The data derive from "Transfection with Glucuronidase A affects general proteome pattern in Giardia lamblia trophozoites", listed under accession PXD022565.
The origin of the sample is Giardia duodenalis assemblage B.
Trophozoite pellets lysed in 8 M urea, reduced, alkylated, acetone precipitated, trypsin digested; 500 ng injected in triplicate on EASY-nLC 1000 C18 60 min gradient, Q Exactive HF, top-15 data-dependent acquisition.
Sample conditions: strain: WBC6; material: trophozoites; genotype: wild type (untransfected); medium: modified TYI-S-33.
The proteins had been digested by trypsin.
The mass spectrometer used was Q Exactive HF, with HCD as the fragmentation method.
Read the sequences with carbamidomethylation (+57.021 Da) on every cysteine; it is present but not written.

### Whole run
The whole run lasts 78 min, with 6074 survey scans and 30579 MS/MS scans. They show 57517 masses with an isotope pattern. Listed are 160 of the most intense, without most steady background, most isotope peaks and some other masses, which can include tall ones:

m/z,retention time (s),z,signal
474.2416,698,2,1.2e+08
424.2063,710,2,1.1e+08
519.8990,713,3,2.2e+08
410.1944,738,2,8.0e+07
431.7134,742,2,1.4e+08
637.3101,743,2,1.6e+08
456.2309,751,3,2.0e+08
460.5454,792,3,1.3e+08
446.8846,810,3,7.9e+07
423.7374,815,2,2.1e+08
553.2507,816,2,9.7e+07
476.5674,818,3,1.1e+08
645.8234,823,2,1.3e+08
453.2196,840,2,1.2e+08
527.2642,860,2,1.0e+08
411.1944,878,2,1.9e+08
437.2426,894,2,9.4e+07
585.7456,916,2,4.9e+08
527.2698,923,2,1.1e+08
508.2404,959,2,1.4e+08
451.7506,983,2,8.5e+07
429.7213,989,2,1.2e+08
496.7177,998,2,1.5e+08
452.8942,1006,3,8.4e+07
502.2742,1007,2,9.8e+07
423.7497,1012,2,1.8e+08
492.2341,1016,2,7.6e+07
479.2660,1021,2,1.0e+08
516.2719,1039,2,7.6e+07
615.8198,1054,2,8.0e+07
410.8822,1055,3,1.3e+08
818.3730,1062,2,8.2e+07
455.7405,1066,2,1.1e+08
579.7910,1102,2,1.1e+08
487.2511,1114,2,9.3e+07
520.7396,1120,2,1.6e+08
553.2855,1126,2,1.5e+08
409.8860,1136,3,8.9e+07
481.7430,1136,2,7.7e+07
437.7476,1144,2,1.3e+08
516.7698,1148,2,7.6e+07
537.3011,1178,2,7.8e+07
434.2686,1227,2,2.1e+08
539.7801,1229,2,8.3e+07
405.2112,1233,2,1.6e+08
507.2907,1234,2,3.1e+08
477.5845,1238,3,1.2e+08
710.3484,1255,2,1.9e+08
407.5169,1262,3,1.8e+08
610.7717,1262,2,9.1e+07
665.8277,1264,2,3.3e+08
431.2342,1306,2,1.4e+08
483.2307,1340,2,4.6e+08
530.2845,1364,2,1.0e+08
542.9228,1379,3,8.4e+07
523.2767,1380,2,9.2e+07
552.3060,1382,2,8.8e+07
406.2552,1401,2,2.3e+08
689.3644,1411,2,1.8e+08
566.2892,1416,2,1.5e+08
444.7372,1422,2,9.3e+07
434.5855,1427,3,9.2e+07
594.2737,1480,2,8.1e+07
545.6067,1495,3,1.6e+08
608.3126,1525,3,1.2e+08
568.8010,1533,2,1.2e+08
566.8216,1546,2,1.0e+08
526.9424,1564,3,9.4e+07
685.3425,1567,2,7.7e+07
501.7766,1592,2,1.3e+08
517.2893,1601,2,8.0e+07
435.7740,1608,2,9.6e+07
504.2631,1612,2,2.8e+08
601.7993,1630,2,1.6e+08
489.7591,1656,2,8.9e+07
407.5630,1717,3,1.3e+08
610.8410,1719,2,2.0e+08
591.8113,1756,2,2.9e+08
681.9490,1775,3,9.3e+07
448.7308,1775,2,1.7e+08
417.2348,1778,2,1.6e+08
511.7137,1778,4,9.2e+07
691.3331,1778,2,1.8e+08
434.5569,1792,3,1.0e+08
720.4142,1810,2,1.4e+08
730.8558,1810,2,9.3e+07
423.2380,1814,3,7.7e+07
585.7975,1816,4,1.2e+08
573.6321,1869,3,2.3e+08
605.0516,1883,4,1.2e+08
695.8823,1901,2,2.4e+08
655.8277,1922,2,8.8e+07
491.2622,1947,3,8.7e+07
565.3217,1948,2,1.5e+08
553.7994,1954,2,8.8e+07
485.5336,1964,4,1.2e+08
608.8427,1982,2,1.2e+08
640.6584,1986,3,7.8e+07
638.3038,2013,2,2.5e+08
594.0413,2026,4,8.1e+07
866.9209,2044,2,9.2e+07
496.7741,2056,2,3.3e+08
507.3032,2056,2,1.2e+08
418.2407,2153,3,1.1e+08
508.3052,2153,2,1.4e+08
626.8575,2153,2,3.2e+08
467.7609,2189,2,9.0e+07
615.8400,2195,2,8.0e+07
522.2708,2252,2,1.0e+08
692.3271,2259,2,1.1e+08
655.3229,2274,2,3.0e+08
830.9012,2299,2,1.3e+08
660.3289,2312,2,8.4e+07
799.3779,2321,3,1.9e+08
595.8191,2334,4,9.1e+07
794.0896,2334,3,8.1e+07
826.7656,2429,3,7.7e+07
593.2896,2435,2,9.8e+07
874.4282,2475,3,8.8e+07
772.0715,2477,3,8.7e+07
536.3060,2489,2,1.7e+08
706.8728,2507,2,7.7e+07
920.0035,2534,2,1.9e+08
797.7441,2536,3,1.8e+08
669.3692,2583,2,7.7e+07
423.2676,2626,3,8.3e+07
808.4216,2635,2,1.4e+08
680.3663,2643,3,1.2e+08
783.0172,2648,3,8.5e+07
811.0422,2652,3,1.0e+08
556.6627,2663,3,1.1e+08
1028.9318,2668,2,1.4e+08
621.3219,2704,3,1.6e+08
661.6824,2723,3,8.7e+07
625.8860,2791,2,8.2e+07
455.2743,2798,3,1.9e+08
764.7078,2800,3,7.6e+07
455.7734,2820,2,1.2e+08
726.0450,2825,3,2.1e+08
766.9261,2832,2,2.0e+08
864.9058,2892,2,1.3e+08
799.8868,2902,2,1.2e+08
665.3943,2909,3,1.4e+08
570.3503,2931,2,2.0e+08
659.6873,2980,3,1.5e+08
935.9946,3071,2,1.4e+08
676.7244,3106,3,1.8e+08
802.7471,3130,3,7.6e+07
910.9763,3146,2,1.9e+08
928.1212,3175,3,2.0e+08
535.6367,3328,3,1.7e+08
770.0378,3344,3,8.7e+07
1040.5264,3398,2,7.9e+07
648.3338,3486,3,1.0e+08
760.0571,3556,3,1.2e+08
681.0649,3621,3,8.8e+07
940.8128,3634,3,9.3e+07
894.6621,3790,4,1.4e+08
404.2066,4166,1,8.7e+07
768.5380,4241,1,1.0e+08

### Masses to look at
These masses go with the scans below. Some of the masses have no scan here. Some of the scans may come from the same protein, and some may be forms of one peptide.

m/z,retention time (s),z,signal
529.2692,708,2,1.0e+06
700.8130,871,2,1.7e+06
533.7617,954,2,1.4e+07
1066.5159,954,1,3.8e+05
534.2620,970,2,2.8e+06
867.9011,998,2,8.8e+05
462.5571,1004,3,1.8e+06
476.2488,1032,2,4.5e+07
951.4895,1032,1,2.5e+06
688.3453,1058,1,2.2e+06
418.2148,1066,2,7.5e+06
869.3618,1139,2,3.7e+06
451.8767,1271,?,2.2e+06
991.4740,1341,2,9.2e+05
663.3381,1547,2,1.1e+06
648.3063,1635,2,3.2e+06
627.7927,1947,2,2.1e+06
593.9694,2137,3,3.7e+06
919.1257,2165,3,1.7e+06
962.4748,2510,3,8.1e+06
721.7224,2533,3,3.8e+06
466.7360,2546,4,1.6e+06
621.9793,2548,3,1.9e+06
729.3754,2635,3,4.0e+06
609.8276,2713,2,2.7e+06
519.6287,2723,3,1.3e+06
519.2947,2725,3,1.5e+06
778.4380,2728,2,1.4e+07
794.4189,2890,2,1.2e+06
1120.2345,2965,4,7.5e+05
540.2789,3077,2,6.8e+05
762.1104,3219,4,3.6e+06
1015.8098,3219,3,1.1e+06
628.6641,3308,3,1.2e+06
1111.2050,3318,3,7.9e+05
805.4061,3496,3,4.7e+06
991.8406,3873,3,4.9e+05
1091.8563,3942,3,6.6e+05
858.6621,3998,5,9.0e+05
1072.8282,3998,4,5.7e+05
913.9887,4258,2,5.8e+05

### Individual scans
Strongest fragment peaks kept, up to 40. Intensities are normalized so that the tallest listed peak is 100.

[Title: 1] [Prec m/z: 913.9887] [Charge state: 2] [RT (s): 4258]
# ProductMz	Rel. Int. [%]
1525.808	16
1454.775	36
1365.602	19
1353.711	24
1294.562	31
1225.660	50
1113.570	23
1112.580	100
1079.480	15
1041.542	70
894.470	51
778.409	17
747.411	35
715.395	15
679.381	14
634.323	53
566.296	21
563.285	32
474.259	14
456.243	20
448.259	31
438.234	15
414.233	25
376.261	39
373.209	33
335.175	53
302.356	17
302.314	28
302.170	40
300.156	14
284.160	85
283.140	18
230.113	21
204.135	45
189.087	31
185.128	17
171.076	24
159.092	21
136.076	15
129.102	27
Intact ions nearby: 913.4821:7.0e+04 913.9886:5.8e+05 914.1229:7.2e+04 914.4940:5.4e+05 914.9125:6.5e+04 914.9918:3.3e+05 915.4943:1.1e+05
Ions assigned:
204.135 y2
335.175 y3
448.259 y4
563.285 y5
634.323 y6
747.411 y7
894.470 y8
1041.542 y9
1112.580 y10
1225.660 y11
1353.711 y12
1454.775 y13
1525.808 y14
189.087 b2
302.170 b3
373.209 b4
474.259 b5
715.395 b7
129.102 y1-H2O
171.076 b2-H2O
284.160 b3-H2O
456.243 b5-H2O
185.128 int(LA)
230.113 int(TQ)
300.156 int(LAD)
414.233 int(LATQ)
Interpretation: STLATQLAFFLADIMGK
Reliability: almost certain

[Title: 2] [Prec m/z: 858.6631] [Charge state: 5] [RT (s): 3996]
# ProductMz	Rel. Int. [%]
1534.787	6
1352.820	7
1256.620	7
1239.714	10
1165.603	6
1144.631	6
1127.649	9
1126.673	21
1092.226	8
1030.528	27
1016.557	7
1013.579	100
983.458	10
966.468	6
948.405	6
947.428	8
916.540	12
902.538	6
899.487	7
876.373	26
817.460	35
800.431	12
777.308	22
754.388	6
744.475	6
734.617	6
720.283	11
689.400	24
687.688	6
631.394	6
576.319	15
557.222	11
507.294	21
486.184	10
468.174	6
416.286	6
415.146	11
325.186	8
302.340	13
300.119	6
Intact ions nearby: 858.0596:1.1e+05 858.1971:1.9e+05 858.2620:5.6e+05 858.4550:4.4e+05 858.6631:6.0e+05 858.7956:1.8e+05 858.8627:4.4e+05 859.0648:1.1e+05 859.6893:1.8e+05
Ions assigned:
416.286 y4
576.319 y5
689.400 y6
817.460 y7
916.540 y8
1013.579 y9
507.294 y9(2+)
1126.673 y10
1352.820 y12
486.184 b5
557.222 b6
720.283 b7
777.308 b8
876.373 b9
800.431 y7-NH3
899.487 y8-NH3
468.174 b5-H2O
300.119 int(PSD)
325.186 int(PVQ)
415.146 int(PSDD)
631.394 int(PVLHAL)
Interpretation: APSDDAYGVAESEMLDALKKEPVPVLHALLLPVQLCGVLK isolated at M+3
Reliability: highly likely

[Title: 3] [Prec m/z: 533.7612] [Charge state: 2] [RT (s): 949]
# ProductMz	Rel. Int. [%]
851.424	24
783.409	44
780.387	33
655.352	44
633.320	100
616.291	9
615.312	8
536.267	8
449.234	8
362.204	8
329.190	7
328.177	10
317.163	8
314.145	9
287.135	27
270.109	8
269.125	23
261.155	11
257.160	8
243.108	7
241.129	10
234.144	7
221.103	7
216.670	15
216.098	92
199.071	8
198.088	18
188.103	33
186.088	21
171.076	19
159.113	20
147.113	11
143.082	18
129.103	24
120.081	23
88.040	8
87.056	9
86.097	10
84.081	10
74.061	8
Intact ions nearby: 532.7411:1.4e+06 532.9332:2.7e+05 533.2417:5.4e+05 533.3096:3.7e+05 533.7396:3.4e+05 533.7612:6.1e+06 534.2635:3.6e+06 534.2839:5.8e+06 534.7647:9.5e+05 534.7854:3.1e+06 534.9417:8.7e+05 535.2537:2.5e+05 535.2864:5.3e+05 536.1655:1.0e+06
Ions assigned:
147.113 y1
261.155 y2
362.204 y3
449.234 y4
536.267 y5
633.320 y6
317.163 y6(2+)
780.387 y7
851.424 y8
216.098 b2
287.135 b3
129.103 y1-H2O
615.312 y6-H2O
616.291 y6-NH3
198.088 b2-H2O
199.071 b2-NH3
269.125 b3-H2O
270.109 b3-NH3
87.056 a1
188.103 a2
74.061 T immonium
84.081 K-NH3 immonium
120.081 F immonium
Interpretation: NTAFPSSTNK
Reliability: almost certain
Likely co-fragmented peptide: GGAVGAPQTPGR (2+, m/z 534.28): b3 186.088, y3 329.190, y6 655.352, y8 783.409

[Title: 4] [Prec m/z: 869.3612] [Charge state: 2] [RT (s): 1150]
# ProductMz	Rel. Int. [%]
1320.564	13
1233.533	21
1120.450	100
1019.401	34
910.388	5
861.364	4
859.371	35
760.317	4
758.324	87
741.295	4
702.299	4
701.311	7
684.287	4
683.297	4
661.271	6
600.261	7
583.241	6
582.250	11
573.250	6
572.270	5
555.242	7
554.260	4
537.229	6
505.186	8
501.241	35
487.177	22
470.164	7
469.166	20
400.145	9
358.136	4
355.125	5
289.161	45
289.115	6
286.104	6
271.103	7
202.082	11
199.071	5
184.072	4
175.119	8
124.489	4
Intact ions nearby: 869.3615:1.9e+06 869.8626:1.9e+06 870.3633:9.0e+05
Ions assigned:
175.119 y1
289.161 y2
501.241 y4
661.271 y5
758.324 y6
859.371 y7
1019.401 y8
1120.450 y9
1233.533 y10
1320.564 y11
505.186 b5
741.295 y6-NH3
199.071 b2-H2O
286.104 b3-H2O
400.145 b4-H2O
487.177 b5-H2O
600.261 b6-H2O
701.311 b7-H2O
702.299 b7-NH3
184.072 int(SN-H2O)
202.082 int(SN)
271.103 int(SSN-H2O)
289.115 int(SSN)
Interpretation: ESSNSITCTPCPDNR
Reliability: almost certain

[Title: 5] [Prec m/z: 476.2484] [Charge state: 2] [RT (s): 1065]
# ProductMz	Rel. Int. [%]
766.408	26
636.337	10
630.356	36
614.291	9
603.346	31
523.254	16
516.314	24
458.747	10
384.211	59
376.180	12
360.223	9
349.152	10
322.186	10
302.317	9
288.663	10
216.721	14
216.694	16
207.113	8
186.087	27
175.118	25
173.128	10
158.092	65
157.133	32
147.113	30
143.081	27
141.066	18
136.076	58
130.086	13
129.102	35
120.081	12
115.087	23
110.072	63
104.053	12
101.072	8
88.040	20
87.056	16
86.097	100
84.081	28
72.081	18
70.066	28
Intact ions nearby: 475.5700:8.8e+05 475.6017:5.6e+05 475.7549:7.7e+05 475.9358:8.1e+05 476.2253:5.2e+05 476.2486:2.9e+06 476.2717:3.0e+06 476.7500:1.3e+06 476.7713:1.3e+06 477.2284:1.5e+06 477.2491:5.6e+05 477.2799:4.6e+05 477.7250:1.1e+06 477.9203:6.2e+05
Ions assigned:
147.113 y1
360.223 y3
516.314 y5
603.346 y6
766.408 y7
186.087 b2
349.152 b3
129.102 y1-H2O
130.086 y1-NH3
87.056 a1
158.092 a2
72.081 V immonium
84.081 K-NH3 immonium
136.076 Y immonium
Interpretation: NAYSGVNVK
Reliability: almost certain

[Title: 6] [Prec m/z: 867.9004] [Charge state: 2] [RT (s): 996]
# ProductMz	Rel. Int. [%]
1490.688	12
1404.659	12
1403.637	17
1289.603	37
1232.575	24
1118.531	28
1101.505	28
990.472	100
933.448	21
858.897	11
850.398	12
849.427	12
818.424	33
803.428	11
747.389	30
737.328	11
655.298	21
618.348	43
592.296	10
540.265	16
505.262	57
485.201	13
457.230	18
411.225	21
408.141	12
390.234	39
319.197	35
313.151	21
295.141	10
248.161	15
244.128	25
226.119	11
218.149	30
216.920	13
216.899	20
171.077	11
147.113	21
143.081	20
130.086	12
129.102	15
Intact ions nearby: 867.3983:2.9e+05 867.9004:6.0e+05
Ions assigned:
147.113 y1
218.149 y2
319.197 y3
390.234 y4
505.262 y5
618.348 y6
747.389 y7
818.424 y8
933.448 y9
990.472 y10
1118.531 y11
1232.575 y12
1289.603 y13
1403.637 y14
143.081 b2
244.128 b3
129.102 y1-H2O
130.086 y1-NH3
1101.505 y11-NH3
737.328 y15-NH3(2+)
226.119 b3-H2O
313.151 b4-H2O
485.201 b6-NH3
Interpretation: AATSNGNQGDAEIDATAK isolated at M+1
Reliability: almost certain

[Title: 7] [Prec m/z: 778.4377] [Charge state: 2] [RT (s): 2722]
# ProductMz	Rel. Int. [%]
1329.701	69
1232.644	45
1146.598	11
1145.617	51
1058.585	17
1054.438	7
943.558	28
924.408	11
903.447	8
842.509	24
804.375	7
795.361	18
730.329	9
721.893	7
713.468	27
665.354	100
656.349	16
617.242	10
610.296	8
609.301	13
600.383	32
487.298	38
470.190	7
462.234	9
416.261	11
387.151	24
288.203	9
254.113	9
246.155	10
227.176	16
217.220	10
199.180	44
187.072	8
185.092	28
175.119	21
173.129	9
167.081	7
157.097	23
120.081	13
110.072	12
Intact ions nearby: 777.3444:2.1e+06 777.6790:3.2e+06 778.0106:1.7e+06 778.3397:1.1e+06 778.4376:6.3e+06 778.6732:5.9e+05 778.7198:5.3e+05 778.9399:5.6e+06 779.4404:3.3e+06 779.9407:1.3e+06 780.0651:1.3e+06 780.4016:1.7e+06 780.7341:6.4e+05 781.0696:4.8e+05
Ions assigned:
175.119 y1
288.203 y2
416.261 y3
487.298 y4
600.383 y5
713.468 y6
842.509 y7
943.558 y8
1058.585 y9
1145.617 y10
1232.644 y11
1329.701 y12
665.354 y12(2+)
721.893 y13(2+)
227.176 b2
656.349 y12-H2O(2+)
199.180 a2
157.097 int(PS-CO)
167.081 int(PS-H2O)
185.092 int(PS)
387.151 int(PSSD)
617.242 int(PSSDTE)
Interpretation: ILPSSDTELLAQLR
Reliability: almost certain
Likely co-fragmented peptide: AFVHWYVGEGMEEGEFSEAR (3+, m/z 777.34): y2 246.155, y4 462.234, y5 609.301, y7 795.361, b7 903.447, y8 924.408

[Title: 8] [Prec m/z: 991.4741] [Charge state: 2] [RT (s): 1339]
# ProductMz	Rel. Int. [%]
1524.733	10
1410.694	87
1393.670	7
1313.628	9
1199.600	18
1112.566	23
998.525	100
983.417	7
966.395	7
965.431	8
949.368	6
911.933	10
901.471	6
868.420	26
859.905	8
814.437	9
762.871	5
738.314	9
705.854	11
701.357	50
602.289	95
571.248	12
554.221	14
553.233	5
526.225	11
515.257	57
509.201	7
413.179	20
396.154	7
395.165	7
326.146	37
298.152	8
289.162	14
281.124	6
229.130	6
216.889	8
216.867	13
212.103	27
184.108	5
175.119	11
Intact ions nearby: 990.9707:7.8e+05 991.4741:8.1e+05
Ions assigned:
175.119 y1
289.162 y2
515.257 y4
602.289 y5
701.357 y6
814.437 y7
901.471 y8
998.525 y9
1112.566 y10
1199.600 y11
1410.694 y13
705.854 y13(2+)
1524.733 y14
762.871 y14(2+)
868.420 y16(2+)
911.933 y17(2+)
571.248 b6
983.417 b10
1393.670 y13-NH3
859.905 y16-NH3(2+)
553.233 b6-H2O
554.221 b6-NH3
966.395 b10-NH3
184.108 int(PN-CO)
212.103 int(PN)
326.146 int(PNN)
413.179 int(SPNN)
Interpretation: SASPNNPNSNPSIVSPENR isolated at M+1
Reliability: almost certain

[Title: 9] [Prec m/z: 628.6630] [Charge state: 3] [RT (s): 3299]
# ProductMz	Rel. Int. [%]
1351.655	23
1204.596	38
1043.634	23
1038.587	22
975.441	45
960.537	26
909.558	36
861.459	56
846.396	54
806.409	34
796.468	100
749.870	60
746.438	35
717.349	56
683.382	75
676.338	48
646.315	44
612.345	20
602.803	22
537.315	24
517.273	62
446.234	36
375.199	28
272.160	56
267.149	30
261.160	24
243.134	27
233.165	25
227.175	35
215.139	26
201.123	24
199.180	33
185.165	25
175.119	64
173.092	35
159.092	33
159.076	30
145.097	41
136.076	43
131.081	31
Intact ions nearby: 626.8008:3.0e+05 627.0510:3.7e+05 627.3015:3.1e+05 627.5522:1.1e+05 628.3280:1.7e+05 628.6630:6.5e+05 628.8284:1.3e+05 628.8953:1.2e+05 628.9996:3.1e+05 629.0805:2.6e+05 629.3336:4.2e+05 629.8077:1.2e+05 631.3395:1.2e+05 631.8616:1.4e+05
Ions assigned:
175.119 y1
375.199 y3
446.234 y4
517.273 y5
646.315 y6
717.349 y7
846.396 y8
975.441 y9
612.345 b5
683.382 b6
796.468 b7
909.558 b8
1038.587 b9
199.180 int(LL-CO)
215.139 int(LE-CO)
227.175 int(LL)
243.134 int(LE)
Interpretation: DRQIVALLEEAEAAAER
Reliability: almost certain

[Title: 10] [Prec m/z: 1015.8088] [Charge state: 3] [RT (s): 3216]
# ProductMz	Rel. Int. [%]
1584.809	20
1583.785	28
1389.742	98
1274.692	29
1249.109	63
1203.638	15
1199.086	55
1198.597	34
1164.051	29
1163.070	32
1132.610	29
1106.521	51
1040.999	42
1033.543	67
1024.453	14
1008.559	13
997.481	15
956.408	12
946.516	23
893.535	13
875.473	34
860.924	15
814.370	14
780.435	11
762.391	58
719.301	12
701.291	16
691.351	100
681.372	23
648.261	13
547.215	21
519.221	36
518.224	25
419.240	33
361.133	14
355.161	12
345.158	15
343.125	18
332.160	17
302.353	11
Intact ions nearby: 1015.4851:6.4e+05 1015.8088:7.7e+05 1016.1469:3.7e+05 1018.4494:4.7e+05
Ions assigned:
691.351 y6
762.391 y7
875.473 y8
946.516 y9
1033.543 y10
1132.610 y11
1203.638 y12
1274.692 y13
1583.785 y16
860.924 y17(2+)
997.481 y20(2+)
1040.999 y21(2+)
1106.521 y22(2+)
1163.070 y23(2+)
1198.597 y24(2+)
1249.109 y25(2+)
361.133 b4
547.215 b5
648.261 b6
719.301 b7
956.408 b19(2+)
343.125 b4-H2O
701.291 b7-H2O
814.370 b8-H2O
519.221 a5
332.160 int(APY)
345.158 int(TGW)
Interpretation: SDTGWTALMSAAMHGHDAAVSALAPYQAGR isolated at M+2
Reliability: almost certain

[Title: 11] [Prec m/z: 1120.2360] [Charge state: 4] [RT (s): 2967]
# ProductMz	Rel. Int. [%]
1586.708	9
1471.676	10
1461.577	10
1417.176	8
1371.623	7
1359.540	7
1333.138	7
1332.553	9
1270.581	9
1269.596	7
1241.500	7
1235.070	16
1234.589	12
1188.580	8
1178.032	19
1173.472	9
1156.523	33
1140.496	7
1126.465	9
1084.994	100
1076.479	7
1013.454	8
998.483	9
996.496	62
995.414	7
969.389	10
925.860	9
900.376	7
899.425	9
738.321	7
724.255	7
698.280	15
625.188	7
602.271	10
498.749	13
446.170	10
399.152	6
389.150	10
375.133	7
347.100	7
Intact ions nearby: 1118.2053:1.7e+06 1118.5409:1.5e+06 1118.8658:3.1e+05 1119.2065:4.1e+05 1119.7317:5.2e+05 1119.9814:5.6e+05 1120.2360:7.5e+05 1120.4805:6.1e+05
Ions assigned:
602.271 y5
899.425 y8
996.496 y9
498.749 y9(2+)
1156.523 y10
1269.596 y11
1471.676 y13
1586.708 y14
1084.994 y19(2+)
1178.032 y21(2+)
1234.589 y22(2+)
375.133 b3
446.170 b4
724.255 b6
1332.553 b11
1461.577 b12
1076.479 y19-NH3(2+)
1140.496 y20-H2O(2+)
347.100 int(CDA)
389.150 int(CLD)
698.280 int(PPDCID)
738.321 int(PTHCIE)
Interpretation: VCDAYDPTHCIECLDSAIGEPPDCIDTTICPPSLSHCAK isolated at M+3
Reliability: highly likely

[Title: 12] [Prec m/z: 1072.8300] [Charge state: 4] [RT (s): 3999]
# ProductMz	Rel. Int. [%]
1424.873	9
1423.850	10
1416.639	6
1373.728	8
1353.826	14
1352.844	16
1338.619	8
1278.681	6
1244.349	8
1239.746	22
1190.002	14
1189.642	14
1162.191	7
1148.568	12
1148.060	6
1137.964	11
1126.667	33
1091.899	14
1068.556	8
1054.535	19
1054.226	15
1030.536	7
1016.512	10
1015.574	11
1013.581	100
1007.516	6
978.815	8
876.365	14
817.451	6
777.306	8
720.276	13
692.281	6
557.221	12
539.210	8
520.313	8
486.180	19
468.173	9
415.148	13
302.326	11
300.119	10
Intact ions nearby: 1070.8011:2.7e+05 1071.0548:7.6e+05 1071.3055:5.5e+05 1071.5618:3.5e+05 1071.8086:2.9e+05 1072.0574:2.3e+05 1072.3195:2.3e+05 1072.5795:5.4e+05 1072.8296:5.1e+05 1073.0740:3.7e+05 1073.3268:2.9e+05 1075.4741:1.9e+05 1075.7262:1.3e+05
Ions assigned:
817.451 y7
1013.581 y9
1126.667 y10
1239.746 y11
1352.844 y12
1423.850 y13
1162.191 y21(2+)
486.180 b5
557.221 b6
720.276 b7
777.306 b8
876.365 b9
978.815 b28(3+)
1016.512 b29(3+)
1054.226 b30(3+)
1091.899 b31(3+)
468.173 b5-H2O
539.210 b6-H2O
692.281 a7
300.119 int(PSD)
Interpretation: APSDDAYGVAESEMLDALKKEPVPVLHALLLPVQLCGVLK isolated at M+2
Reliability: highly likely

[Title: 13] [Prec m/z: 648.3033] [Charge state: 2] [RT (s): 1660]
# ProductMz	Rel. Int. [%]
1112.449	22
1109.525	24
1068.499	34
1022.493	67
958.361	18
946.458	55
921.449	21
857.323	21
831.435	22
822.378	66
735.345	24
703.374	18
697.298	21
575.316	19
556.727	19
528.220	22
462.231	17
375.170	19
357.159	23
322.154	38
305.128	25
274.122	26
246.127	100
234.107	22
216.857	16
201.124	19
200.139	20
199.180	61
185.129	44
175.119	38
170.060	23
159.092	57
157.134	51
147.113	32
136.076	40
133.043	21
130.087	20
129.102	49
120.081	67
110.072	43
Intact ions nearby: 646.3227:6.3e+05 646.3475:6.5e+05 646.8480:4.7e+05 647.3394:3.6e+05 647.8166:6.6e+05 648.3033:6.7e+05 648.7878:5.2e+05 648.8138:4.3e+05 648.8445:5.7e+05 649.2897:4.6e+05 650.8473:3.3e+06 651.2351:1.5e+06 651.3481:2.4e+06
Ions assigned:
175.119 y1
462.231 y4
575.316 y5
703.374 y6
831.435 y7
946.458 y8
1109.525 y9
322.154 a2
136.076 Y immonium
159.092 W immonium
Interpretation: WYDQQLASER
Reliability: almost certain

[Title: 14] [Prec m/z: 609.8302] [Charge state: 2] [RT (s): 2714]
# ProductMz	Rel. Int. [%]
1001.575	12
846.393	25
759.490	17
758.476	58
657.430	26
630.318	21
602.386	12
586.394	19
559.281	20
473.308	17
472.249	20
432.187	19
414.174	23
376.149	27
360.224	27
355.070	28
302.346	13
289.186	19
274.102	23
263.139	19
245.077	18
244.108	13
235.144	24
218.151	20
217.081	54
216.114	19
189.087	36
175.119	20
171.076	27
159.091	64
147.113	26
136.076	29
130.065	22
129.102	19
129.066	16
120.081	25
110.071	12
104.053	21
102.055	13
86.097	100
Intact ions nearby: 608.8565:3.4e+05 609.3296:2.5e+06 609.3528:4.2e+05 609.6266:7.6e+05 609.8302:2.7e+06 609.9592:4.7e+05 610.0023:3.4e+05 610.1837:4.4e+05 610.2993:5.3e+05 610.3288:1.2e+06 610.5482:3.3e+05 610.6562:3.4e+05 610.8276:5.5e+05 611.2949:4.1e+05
Ions assigned:
147.113 y1
218.151 y2
289.186 y3
360.224 y4
473.308 y5
586.394 y6
657.430 y7
758.476 y8
1001.575 y10
217.081 b2
274.102 b3
129.102 y1-H2O
189.087 a2
216.114 int(GW-CO)
244.108 int(GW)
86.097 L/I immonium
159.091 W immonium
Interpretation: TDGWTALIAAAK isolated at M+1
Reliability: almost certain

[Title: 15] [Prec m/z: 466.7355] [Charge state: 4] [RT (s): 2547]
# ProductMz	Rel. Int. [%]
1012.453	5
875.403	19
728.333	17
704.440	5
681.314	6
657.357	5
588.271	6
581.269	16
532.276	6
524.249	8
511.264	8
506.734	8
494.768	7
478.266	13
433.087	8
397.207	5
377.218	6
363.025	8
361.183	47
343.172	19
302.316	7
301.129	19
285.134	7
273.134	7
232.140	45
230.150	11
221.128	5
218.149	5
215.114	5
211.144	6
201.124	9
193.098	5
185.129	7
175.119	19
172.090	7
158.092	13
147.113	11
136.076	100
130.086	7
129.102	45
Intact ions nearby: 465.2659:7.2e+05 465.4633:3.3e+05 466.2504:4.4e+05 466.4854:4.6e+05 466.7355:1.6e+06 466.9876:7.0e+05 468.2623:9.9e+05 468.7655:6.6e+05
Ions assigned:
175.119 y1
232.140 y2
361.183 y3
524.249 y4
581.269 y5
728.333 y6
875.403 y7
1012.453 y8
506.734 y8(2+)
588.271 y9(2+)
230.150 b2
377.218 b3
478.266 b4
494.768 b8(2+)
158.092 y1-NH3
215.114 y2-NH3
343.172 y3-H2O
172.090 y3-H2O(2+)
211.144 int(PL)
273.134 int(YH-CO)
285.134 int(HF)
301.129 int(YH)
511.264 int(PLYH)
136.076 Y immonium
Interpretation: TKFTPLYHFFGYEGR isolated at M+1
Reliability: almost certain

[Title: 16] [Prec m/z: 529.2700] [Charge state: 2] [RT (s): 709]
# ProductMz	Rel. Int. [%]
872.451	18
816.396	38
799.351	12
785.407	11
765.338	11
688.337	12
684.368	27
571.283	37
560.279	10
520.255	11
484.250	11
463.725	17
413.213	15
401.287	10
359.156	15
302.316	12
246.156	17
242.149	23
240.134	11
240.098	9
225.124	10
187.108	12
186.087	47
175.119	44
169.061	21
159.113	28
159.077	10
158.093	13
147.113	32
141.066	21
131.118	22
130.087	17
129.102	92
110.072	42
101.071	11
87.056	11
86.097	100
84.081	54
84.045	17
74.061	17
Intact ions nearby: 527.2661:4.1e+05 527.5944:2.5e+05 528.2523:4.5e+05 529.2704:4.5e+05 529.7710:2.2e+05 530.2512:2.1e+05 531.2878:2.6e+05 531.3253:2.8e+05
Ions assigned:
147.113 y1
413.213 y3
484.250 y4
571.283 y5
684.368 y6
785.407 y7
872.451 y8
186.087 b2
129.102 y1-H2O
130.087 y1-NH3
169.061 b2-NH3
158.093 a2
141.066 int(SA-H2O)
159.077 int(SA)
74.061 T immonium
84.045 E-H2O immonium
84.081 K-NH3 immonium
86.097 L/I immonium
87.056 N immonium
110.072 H immonium
Interpretation: ANSTISAHEK
Reliability: highly likely
Source protein: Chromosome segregation protein SMC/ coiled-coil protein (QR46_4259, A0A132NNU6)

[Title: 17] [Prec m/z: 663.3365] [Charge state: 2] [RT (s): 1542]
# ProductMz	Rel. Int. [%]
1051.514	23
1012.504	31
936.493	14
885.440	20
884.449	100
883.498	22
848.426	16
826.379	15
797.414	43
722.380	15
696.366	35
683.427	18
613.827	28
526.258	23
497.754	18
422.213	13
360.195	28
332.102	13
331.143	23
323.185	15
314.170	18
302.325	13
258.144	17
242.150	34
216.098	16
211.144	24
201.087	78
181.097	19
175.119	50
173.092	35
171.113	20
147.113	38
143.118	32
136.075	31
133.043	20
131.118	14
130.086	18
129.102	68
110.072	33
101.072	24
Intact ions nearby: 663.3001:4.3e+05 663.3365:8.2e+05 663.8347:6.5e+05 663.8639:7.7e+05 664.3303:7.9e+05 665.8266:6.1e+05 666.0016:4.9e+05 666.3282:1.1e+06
Ions assigned:
175.119 y1
696.366 y6
797.414 y7
884.449 y8
1012.504 y9
201.087 b2
314.170 b3
497.754 y9-H2O(2+)
173.092 a2
101.072 Q immonium
136.075 Y immonium
Interpretation: AELQSTGSYTLR
Reliability: almost certain

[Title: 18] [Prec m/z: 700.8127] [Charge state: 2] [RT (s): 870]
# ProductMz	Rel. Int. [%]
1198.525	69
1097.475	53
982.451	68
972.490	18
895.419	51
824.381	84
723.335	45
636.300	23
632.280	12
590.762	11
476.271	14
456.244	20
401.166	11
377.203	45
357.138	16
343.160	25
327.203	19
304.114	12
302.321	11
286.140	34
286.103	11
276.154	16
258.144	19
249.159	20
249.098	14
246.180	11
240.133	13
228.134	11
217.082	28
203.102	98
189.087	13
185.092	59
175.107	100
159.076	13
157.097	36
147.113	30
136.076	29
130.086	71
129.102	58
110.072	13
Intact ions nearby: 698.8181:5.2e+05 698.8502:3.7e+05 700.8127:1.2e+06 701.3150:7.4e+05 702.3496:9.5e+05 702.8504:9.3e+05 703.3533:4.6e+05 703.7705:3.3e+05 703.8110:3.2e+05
Ions assigned:
147.113 y1
276.154 y2
377.203 y3
476.271 y4
636.300 y5
723.335 y6
824.381 y7
895.419 y8
982.451 y9
1097.475 y10
1198.525 y11
203.102 b2
129.102 y1-H2O
130.086 y1-NH3
258.144 y2-H2O
590.762 y11-H2O(2+)
185.092 b2-H2O
286.140 b3-H2O
401.166 b4-H2O
175.107 a2
159.076 int(SA)
189.087 int(TS)
217.082 int(TD)
286.103 int(TDS-H2O)
304.114 int(TDS)
Interpretation: TTTDSATSCVTEK
Reliability: almost certain

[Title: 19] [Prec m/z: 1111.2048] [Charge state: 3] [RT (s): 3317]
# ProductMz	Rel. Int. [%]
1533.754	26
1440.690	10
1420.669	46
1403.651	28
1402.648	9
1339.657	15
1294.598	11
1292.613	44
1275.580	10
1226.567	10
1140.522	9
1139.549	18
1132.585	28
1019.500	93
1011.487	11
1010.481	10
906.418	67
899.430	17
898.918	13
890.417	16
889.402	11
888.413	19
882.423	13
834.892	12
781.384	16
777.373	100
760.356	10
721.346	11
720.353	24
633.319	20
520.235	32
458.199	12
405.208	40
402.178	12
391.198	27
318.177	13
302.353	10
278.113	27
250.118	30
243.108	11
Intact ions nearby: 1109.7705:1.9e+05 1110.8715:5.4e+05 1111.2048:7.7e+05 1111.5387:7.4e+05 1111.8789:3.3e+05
Ions assigned:
318.177 y3
405.208 y4
520.235 y5
633.319 y6
720.353 y7
777.373 y8
906.418 y9
1019.500 y10
1132.585 y11
1292.613 y12
1420.669 y13
1533.754 y14
278.113 b2
391.198 b3
781.384 b6
882.423 b7
1010.481 b8
1139.549 b9
1226.567 b10
1339.657 b11
1440.690 b12
834.892 b14(2+)
898.918 b15(2+)
760.356 y8-NH3
888.413 y9-H2O
1275.580 y12-NH3
1402.648 y13-H2O
1403.651 y13-NH3
890.417 b15-NH3(2+)
250.118 a2
243.108 int(NQ)
402.178 int(IQC)
458.199 int(TNNQ)
1011.487 b8+i
Interpretation: NYLKDFTQESLTNNQIQCILEGSLDSNGK isolated at M+2
Reliability: almost certain

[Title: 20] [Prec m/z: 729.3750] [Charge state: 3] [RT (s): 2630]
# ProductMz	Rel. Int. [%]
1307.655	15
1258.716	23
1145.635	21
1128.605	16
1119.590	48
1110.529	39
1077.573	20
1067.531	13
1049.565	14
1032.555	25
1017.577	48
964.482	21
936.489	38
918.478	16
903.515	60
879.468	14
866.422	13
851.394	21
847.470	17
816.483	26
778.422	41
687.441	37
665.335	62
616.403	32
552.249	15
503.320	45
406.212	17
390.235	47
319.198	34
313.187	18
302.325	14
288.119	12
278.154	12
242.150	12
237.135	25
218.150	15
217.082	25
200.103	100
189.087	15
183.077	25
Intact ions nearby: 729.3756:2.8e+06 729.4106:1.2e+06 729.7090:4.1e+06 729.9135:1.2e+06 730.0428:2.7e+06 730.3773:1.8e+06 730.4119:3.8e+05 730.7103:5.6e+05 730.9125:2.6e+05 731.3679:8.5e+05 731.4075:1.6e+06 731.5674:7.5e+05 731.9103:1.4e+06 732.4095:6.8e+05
Ions assigned:
218.150 y2
319.198 y3
390.235 y4
503.320 y5
616.403 y6
687.441 y7
816.483 y8
903.515 y9
1032.555 y10
1119.590 y11
1307.655 y13
918.478 y19(2+)
237.135 b2
552.249 b6
665.335 b7
778.422 b8
879.468 b9
936.489 b10
1067.531 b11
189.087 int(SE-CO)
217.082 int(SE)
288.119 int(SEA)
Interpretation: VHNSGGLLTGMSESEAILATAK
Reliability: almost certain

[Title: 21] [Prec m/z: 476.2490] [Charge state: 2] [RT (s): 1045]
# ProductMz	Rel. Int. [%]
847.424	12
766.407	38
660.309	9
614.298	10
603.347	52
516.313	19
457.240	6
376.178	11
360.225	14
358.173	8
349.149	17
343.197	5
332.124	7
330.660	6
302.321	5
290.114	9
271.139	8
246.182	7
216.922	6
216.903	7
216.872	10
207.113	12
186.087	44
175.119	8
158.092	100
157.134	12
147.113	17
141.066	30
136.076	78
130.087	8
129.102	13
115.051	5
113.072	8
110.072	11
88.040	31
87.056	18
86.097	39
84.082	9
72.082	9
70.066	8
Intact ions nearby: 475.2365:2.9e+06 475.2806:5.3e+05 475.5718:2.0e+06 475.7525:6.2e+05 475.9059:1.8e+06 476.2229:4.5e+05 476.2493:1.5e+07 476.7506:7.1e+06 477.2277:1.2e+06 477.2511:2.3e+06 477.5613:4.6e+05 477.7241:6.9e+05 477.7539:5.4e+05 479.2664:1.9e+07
The same precursor as scan 5 and at about the same time. Recurring here: that scan's b2, b3, y1, y3, y5, y6 and y7.
Ions assigned:
147.113 y1
246.182 y2
360.225 y3
516.313 y5
603.347 y6
766.407 y7
186.087 b2
349.149 b3
129.102 y1-H2O
130.087 y1-NH3
343.197 y3-NH3
332.124 b3-NH3
87.056 a1
158.092 a2
271.139 int(GVN)
358.173 int(SGVN)
72.082 V immonium
84.082 K-NH3 immonium
136.076 Y immonium
Interpretation: NAYSGVNVK
Reliability: almost certain

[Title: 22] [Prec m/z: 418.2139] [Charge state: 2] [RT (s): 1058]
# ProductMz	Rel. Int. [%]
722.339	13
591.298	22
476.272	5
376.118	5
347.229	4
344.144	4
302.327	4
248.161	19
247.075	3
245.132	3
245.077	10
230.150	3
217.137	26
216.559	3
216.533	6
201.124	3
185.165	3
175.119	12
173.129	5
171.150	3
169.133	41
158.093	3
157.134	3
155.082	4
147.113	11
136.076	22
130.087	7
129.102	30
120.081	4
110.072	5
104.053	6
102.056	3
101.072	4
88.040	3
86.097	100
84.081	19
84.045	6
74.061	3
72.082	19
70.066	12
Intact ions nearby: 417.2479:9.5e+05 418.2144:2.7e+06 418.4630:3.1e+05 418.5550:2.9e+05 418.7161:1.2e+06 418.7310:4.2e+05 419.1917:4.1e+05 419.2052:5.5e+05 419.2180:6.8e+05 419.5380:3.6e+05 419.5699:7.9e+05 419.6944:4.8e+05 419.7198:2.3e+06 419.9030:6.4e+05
Ions assigned:
147.113 y1
248.161 y2
347.229 y3
476.272 y4
591.298 y5
722.339 y6
245.132 b2
129.102 y1-H2O
130.087 y1-NH3
230.150 y2-H2O
217.137 a2
173.129 int(VT-CO)
201.124 int(VT)
245.077 int(DE)
247.075 int(MD)
344.144 int(DEV)
376.118 int(MDE)
72.082 V immonium
74.061 T immonium
84.045 E-H2O immonium
84.081 K-NH3 immonium
86.097 L/I immonium
88.040 D immonium
102.056 E immonium
104.053 M immonium
Interpretation: LMDEVTK
Reliability: almost certain

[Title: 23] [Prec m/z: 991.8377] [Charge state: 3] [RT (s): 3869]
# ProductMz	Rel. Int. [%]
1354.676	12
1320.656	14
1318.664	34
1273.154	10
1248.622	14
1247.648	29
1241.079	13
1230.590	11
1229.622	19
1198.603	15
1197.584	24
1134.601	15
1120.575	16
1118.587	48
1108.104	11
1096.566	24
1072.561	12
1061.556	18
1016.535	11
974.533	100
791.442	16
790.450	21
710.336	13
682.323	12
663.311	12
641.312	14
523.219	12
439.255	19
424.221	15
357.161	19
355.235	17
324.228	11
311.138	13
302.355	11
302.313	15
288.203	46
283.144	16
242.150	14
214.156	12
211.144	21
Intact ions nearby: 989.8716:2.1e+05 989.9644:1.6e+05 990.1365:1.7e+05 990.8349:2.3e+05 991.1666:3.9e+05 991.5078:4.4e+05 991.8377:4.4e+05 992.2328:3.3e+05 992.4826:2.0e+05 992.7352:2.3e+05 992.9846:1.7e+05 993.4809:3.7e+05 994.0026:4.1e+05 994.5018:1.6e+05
Ions assigned:
288.203 y2
790.450 y6
974.533 y8
1061.556 y9
1118.587 y10
1247.648 y11
1318.664 y12
311.138 b2
1229.622 y11-H2O
1230.590 y11-NH3
283.144 a2
211.144 int(LP)
324.228 int(ILP)
439.255 int(PLLD)
641.312 int(PLLDSD)
Interpretation: FYTSSILPLLDSDSIAEGSPSPYELLR isolated at M+3
Reliability: highly likely

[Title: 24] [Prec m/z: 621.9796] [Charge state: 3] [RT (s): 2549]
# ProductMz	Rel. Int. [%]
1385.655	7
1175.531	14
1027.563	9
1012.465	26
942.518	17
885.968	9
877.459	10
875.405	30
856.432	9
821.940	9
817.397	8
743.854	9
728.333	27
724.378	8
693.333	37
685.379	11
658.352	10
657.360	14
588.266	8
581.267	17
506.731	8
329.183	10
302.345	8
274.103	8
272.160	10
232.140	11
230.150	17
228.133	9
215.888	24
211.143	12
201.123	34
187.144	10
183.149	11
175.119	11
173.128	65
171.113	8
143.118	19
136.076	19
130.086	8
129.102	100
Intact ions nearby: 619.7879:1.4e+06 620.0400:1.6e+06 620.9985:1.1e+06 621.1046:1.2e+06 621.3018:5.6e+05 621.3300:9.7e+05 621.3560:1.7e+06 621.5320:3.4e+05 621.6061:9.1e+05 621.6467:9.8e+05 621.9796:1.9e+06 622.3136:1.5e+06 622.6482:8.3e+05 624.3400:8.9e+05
Ions assigned:
175.119 y1
232.140 y2
581.267 y5
728.333 y6
875.405 y7
1012.465 y8
506.731 y8(2+)
1175.531 y9
588.266 y9(2+)
1385.655 y11
693.333 y11(2+)
743.854 y12(2+)
817.397 y13(2+)
230.150 b2
136.076 Y immonium
Interpretation: TKFTPLYHFFGYEGR isolated at M+1
Reliability: almost certain

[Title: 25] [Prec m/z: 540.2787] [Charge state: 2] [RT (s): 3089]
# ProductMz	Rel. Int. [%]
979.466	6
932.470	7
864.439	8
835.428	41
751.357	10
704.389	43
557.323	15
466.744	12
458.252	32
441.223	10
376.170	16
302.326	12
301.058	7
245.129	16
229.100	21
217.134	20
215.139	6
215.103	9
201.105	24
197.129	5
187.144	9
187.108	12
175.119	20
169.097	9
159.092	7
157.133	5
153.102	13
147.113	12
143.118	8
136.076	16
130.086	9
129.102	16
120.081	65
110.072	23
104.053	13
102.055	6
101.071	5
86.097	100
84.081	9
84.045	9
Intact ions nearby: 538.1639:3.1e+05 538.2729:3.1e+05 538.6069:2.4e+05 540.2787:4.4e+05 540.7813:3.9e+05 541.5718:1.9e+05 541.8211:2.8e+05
Ions assigned:
175.119 y1
458.252 y3
557.323 y4
704.389 y5
835.428 y6
466.744 y7(2+)
245.129 b2
376.170 b3
441.223 y3-NH3
217.134 a2
197.129 int(VP)
201.105 int(PM-CO)
229.100 int(PM)
104.053 M immonium
120.081 F immonium
159.092 W immonium
Interpretation: FPMFVPWR
Reliability: almost certain

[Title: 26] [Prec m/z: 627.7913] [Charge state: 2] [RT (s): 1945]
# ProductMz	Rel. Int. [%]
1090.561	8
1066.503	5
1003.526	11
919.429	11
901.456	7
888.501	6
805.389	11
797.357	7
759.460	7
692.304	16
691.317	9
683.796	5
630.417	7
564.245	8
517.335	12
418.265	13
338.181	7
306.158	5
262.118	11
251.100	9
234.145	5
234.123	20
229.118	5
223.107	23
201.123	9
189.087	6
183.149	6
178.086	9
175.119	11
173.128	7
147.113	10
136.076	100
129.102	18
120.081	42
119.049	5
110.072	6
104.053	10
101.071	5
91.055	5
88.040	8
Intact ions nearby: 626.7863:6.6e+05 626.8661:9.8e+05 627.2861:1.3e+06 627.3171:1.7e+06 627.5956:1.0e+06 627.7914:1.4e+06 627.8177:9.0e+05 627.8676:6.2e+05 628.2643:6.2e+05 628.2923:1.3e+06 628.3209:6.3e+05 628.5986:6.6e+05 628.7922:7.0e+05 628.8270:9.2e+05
Ions assigned:
175.119 y1
306.158 y2
564.245 y4
692.304 y5
805.389 y6
919.429 y7
1066.503 y8
189.087 b2
101.071 Q immonium
104.053 M immonium
120.081 F immonium
Interpretation: STFNLQEEMR
Reliability: almost certain
Likely co-fragmented peptide: YSDEEIVGTLK (2+, m/z 627.32): y1 147.113, b2 251.100, y4 418.265, y5 517.335, y6 630.417, y7 759.460, y8 888.501, y9 1003.526, y10 1090.561

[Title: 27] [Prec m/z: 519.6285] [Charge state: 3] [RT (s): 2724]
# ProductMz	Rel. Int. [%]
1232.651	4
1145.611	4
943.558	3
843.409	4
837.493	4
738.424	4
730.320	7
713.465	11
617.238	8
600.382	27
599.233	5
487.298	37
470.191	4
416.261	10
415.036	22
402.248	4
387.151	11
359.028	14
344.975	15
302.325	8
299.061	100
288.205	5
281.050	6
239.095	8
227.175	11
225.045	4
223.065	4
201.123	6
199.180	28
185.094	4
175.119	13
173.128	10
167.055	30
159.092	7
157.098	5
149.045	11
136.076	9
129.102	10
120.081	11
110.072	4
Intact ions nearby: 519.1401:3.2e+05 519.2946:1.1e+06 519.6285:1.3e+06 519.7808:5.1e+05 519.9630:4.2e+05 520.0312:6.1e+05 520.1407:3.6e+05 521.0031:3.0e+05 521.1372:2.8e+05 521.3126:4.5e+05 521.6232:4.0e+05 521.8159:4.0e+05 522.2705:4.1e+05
Ions assigned:
175.119 y1
288.205 y2
416.261 y3
487.298 y4
600.382 y5
713.465 y6
943.558 y8
1145.611 y10
1232.651 y11
227.175 b2
843.409 b8
199.180 a2
387.151 int(PSSD)
617.238 int(PSSDTE)
Interpretation: ILPSSDTELLAQLR isolated at M+1
Reliability: almost certain

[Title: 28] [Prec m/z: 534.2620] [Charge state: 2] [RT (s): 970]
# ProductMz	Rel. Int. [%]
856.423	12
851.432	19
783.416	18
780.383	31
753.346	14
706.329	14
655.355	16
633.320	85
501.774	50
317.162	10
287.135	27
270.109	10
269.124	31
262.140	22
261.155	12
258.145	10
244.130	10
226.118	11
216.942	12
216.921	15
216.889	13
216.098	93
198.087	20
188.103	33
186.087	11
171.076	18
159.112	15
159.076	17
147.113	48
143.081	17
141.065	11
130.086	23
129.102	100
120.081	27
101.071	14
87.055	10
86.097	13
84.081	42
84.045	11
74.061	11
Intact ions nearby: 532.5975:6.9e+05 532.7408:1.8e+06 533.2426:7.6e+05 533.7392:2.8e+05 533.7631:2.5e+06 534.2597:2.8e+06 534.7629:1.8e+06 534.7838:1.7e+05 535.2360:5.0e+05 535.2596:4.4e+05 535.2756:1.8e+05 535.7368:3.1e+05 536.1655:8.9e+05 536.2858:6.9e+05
Ions assigned:
147.113 y1
261.155 y2
633.320 y6
317.162 y6(2+)
780.383 y7
851.432 y8
216.098 b2
287.135 b3
129.102 y1-H2O
130.086 y1-NH3
244.130 y2-NH3
198.087 b2-H2O
269.124 b3-H2O
270.109 b3-NH3
87.055 a1
188.103 a2
74.061 T immonium
84.081 K-NH3 immonium
120.081 F immonium
Interpretation: NTAFPSSTNK isolated at M+1
Reliability: almost certain

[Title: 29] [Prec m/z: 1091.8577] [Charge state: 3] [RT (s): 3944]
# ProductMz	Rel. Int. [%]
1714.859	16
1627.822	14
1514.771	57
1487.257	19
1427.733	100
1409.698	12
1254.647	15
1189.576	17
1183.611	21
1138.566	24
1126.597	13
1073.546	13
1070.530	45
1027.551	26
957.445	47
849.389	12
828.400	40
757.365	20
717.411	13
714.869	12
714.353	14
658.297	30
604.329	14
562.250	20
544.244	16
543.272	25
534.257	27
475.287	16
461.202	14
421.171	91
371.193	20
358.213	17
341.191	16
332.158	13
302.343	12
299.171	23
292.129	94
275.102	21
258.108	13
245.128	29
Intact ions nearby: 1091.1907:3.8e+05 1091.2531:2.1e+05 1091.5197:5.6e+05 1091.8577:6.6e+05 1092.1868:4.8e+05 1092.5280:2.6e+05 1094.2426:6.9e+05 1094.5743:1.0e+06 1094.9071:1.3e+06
Ions assigned:
341.191 y3
543.272 y5
658.297 y6
757.365 y7
828.400 y8
957.445 y9
1070.530 y10
1183.611 y11
1427.733 y13
1514.771 y14
1138.566 y21(2+)
292.129 b2
421.171 b3
534.257 b4
275.102 b2-NH3
245.128 int(PF)
258.108 int(QE)
332.158 int(PFS)
358.213 int(PFL)
371.193 int(QEI)
461.202 int(PFSE)
562.250 int(PFSET)
Interpretation: YQEIMTETPFSETSLSPFLLEAVDAMGHK isolated at M+2
Reliability: almost certain

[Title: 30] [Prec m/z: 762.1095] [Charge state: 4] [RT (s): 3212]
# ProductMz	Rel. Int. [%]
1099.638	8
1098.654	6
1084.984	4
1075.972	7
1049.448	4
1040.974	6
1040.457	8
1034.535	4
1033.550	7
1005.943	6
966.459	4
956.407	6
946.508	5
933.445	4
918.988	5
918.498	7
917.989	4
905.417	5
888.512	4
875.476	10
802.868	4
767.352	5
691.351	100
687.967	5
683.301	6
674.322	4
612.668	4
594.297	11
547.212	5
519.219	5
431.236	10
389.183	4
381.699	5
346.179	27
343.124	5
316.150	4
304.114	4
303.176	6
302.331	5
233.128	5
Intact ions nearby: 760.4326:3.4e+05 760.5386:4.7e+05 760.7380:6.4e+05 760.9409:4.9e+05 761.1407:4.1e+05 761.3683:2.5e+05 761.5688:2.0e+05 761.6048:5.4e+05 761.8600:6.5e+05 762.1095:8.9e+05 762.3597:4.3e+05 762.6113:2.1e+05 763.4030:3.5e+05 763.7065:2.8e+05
Ions assigned:
303.176 y3
431.236 y4
594.297 y5
691.351 y6
346.179 y6(2+)
381.699 y7(2+)
875.476 y8
946.508 y9
1033.550 y10
304.114 b3
547.212 b5
956.407 b19(2+)
1005.943 b20(2+)
1049.448 b21(2+)
1084.984 b22(2+)
674.322 y6-NH3
343.124 b4-H2O
1040.457 b21-H2O(2+)
1075.972 b22-H2O(2+)
519.219 a5
389.183 int(PYQ)
Interpretation: SDTGWTALMSAAMHGHDAAVSALAPYQAGR isolated at M+2
Reliability: highly likely

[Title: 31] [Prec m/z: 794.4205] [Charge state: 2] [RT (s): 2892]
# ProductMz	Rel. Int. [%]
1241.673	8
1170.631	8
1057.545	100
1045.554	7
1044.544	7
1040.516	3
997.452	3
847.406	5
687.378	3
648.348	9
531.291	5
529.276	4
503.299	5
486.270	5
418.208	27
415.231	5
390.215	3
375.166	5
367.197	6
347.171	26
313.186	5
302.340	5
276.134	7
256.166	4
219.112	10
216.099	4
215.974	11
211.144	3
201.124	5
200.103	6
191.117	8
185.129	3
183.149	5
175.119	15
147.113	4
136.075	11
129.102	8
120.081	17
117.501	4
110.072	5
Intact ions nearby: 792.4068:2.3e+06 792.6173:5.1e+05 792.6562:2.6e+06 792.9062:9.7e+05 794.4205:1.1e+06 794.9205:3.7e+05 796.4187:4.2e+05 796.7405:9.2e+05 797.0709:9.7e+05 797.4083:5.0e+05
Ions assigned:
175.119 y1
687.378 y6
847.406 y7
1057.545 y9
529.276 y9(2+)
1170.631 y10
1241.673 y11
219.112 b2
347.171 b3
418.208 b4
531.291 b5
1040.516 y9-NH3
191.117 a2
390.215 a4
503.299 a5
183.149 int(LP-CO)
185.129 int(AL)
200.103 int(QA)
211.144 int(LP)
276.134 int(FQ)
313.186 int(QAL)
120.081 F immonium
Interpretation: AFQALPLCAVINDR
Reliability: almost certain
Source protein: Serine/threonine-protein phosphatase (QR46_0680, A0A132NYU7)

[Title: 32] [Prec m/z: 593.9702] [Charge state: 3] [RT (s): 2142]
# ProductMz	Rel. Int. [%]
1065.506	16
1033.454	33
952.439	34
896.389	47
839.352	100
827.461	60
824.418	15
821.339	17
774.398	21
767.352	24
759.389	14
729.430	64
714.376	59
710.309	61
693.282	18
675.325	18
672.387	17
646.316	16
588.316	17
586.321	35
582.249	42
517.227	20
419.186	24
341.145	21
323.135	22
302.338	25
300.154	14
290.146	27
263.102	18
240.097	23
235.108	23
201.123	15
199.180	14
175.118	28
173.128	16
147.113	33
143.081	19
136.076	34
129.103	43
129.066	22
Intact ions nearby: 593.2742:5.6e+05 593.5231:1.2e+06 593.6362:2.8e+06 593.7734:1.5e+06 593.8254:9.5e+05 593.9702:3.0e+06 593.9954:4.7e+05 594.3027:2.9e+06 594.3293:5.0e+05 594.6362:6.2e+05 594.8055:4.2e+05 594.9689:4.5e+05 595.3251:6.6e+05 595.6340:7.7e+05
Ions assigned:
290.146 y2
419.186 y3
582.249 y4
710.309 y5
839.352 y6
952.439 y7
1065.506 y8
586.321 b5
714.376 b6
827.461 b7
693.282 y5-NH3
821.339 y6-H2O
173.128 int(SI-CO)
201.123 int(SI)
136.076 Y immonium
Interpretation: KEQSIQLLEQYERD isolated at M+1
Reliability: almost certain

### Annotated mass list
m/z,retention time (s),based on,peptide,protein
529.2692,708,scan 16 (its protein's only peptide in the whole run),ANSTISAHEK,Chromosome segregation protein SMC/ coiled-coil protein (A0A132NNU6) (rests on one peptide)
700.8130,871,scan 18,TTTDSATSCVTEK,-
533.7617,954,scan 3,NTAFPSSTNK,-
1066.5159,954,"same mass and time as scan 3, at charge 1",NTAFPSSTNK,-
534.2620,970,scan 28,NTAFPSSTNK isolated at M+1,-
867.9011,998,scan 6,AATSNGNQGDAEIDATAK isolated at M+1,-
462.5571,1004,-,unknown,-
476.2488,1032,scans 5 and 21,NAYSGVNVK,-
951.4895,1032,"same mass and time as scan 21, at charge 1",NAYSGVNVK,-
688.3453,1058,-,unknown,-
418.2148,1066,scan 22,LMDEVTK,-
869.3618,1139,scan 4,ESSNSITCTPCPDNR,-
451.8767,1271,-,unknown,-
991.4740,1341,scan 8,SASPNNPNSNPSIVSPENR isolated at M+1,-
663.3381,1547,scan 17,AELQSTGSYTLR,-
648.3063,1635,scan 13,WYDQQLASER,-
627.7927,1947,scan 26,STFNLQEEMR,-
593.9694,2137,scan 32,KEQSIQLLEQYERD isolated at M+1,-
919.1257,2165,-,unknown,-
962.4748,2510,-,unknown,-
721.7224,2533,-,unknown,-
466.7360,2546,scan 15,TKFTPLYHFFGYEGR isolated at M+1,-
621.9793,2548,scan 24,TKFTPLYHFFGYEGR isolated at M+1,-
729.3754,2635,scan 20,VHNSGGLLTGMSESEAILATAK,-
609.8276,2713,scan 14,TDGWTALIAAAK isolated at M+1,-
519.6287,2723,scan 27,ILPSSDTELLAQLR isolated at M+1,-
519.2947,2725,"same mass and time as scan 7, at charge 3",ILPSSDTELLAQLR,-
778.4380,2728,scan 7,ILPSSDTELLAQLR,-
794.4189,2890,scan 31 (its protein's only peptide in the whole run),AFQALPLCAVINDR,Serine/threonine-protein phosphatase (A0A132NYU7) (rests on one peptide)
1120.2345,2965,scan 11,VCDAYDPTHCIECLDSAIGEPPDCIDTTICPPSLSHCAK isolated at M+3,-
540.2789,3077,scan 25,FPMFVPWR,-
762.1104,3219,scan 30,SDTGWTALMSAAMHGHDAAVSALAPYQAGR isolated at M+2,-
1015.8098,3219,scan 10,SDTGWTALMSAAMHGHDAAVSALAPYQAGR isolated at M+2,-
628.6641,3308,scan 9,DRQIVALLEEAEAAAER,-
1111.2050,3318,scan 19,NYLKDFTQESLTNNQIQCILEGSLDSNGK isolated at M+2,-
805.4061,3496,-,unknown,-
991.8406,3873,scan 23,FYTSSILPLLDSDSIAEGSPSPYELLR isolated at M+3,-
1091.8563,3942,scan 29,YQEIMTETPFSETSLSPFLLEAVDAMGHK isolated at M+2,-
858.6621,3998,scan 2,APSDDAYGVAESEMLDALKKEPVPVLHALLLPVQLCGVLK isolated at M+3,-
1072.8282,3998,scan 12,APSDDAYGVAESEMLDALKKEPVPVLHALLLPVQLCGVLK isolated at M+2,-
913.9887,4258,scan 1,STLATQLAFFLADIMGK,-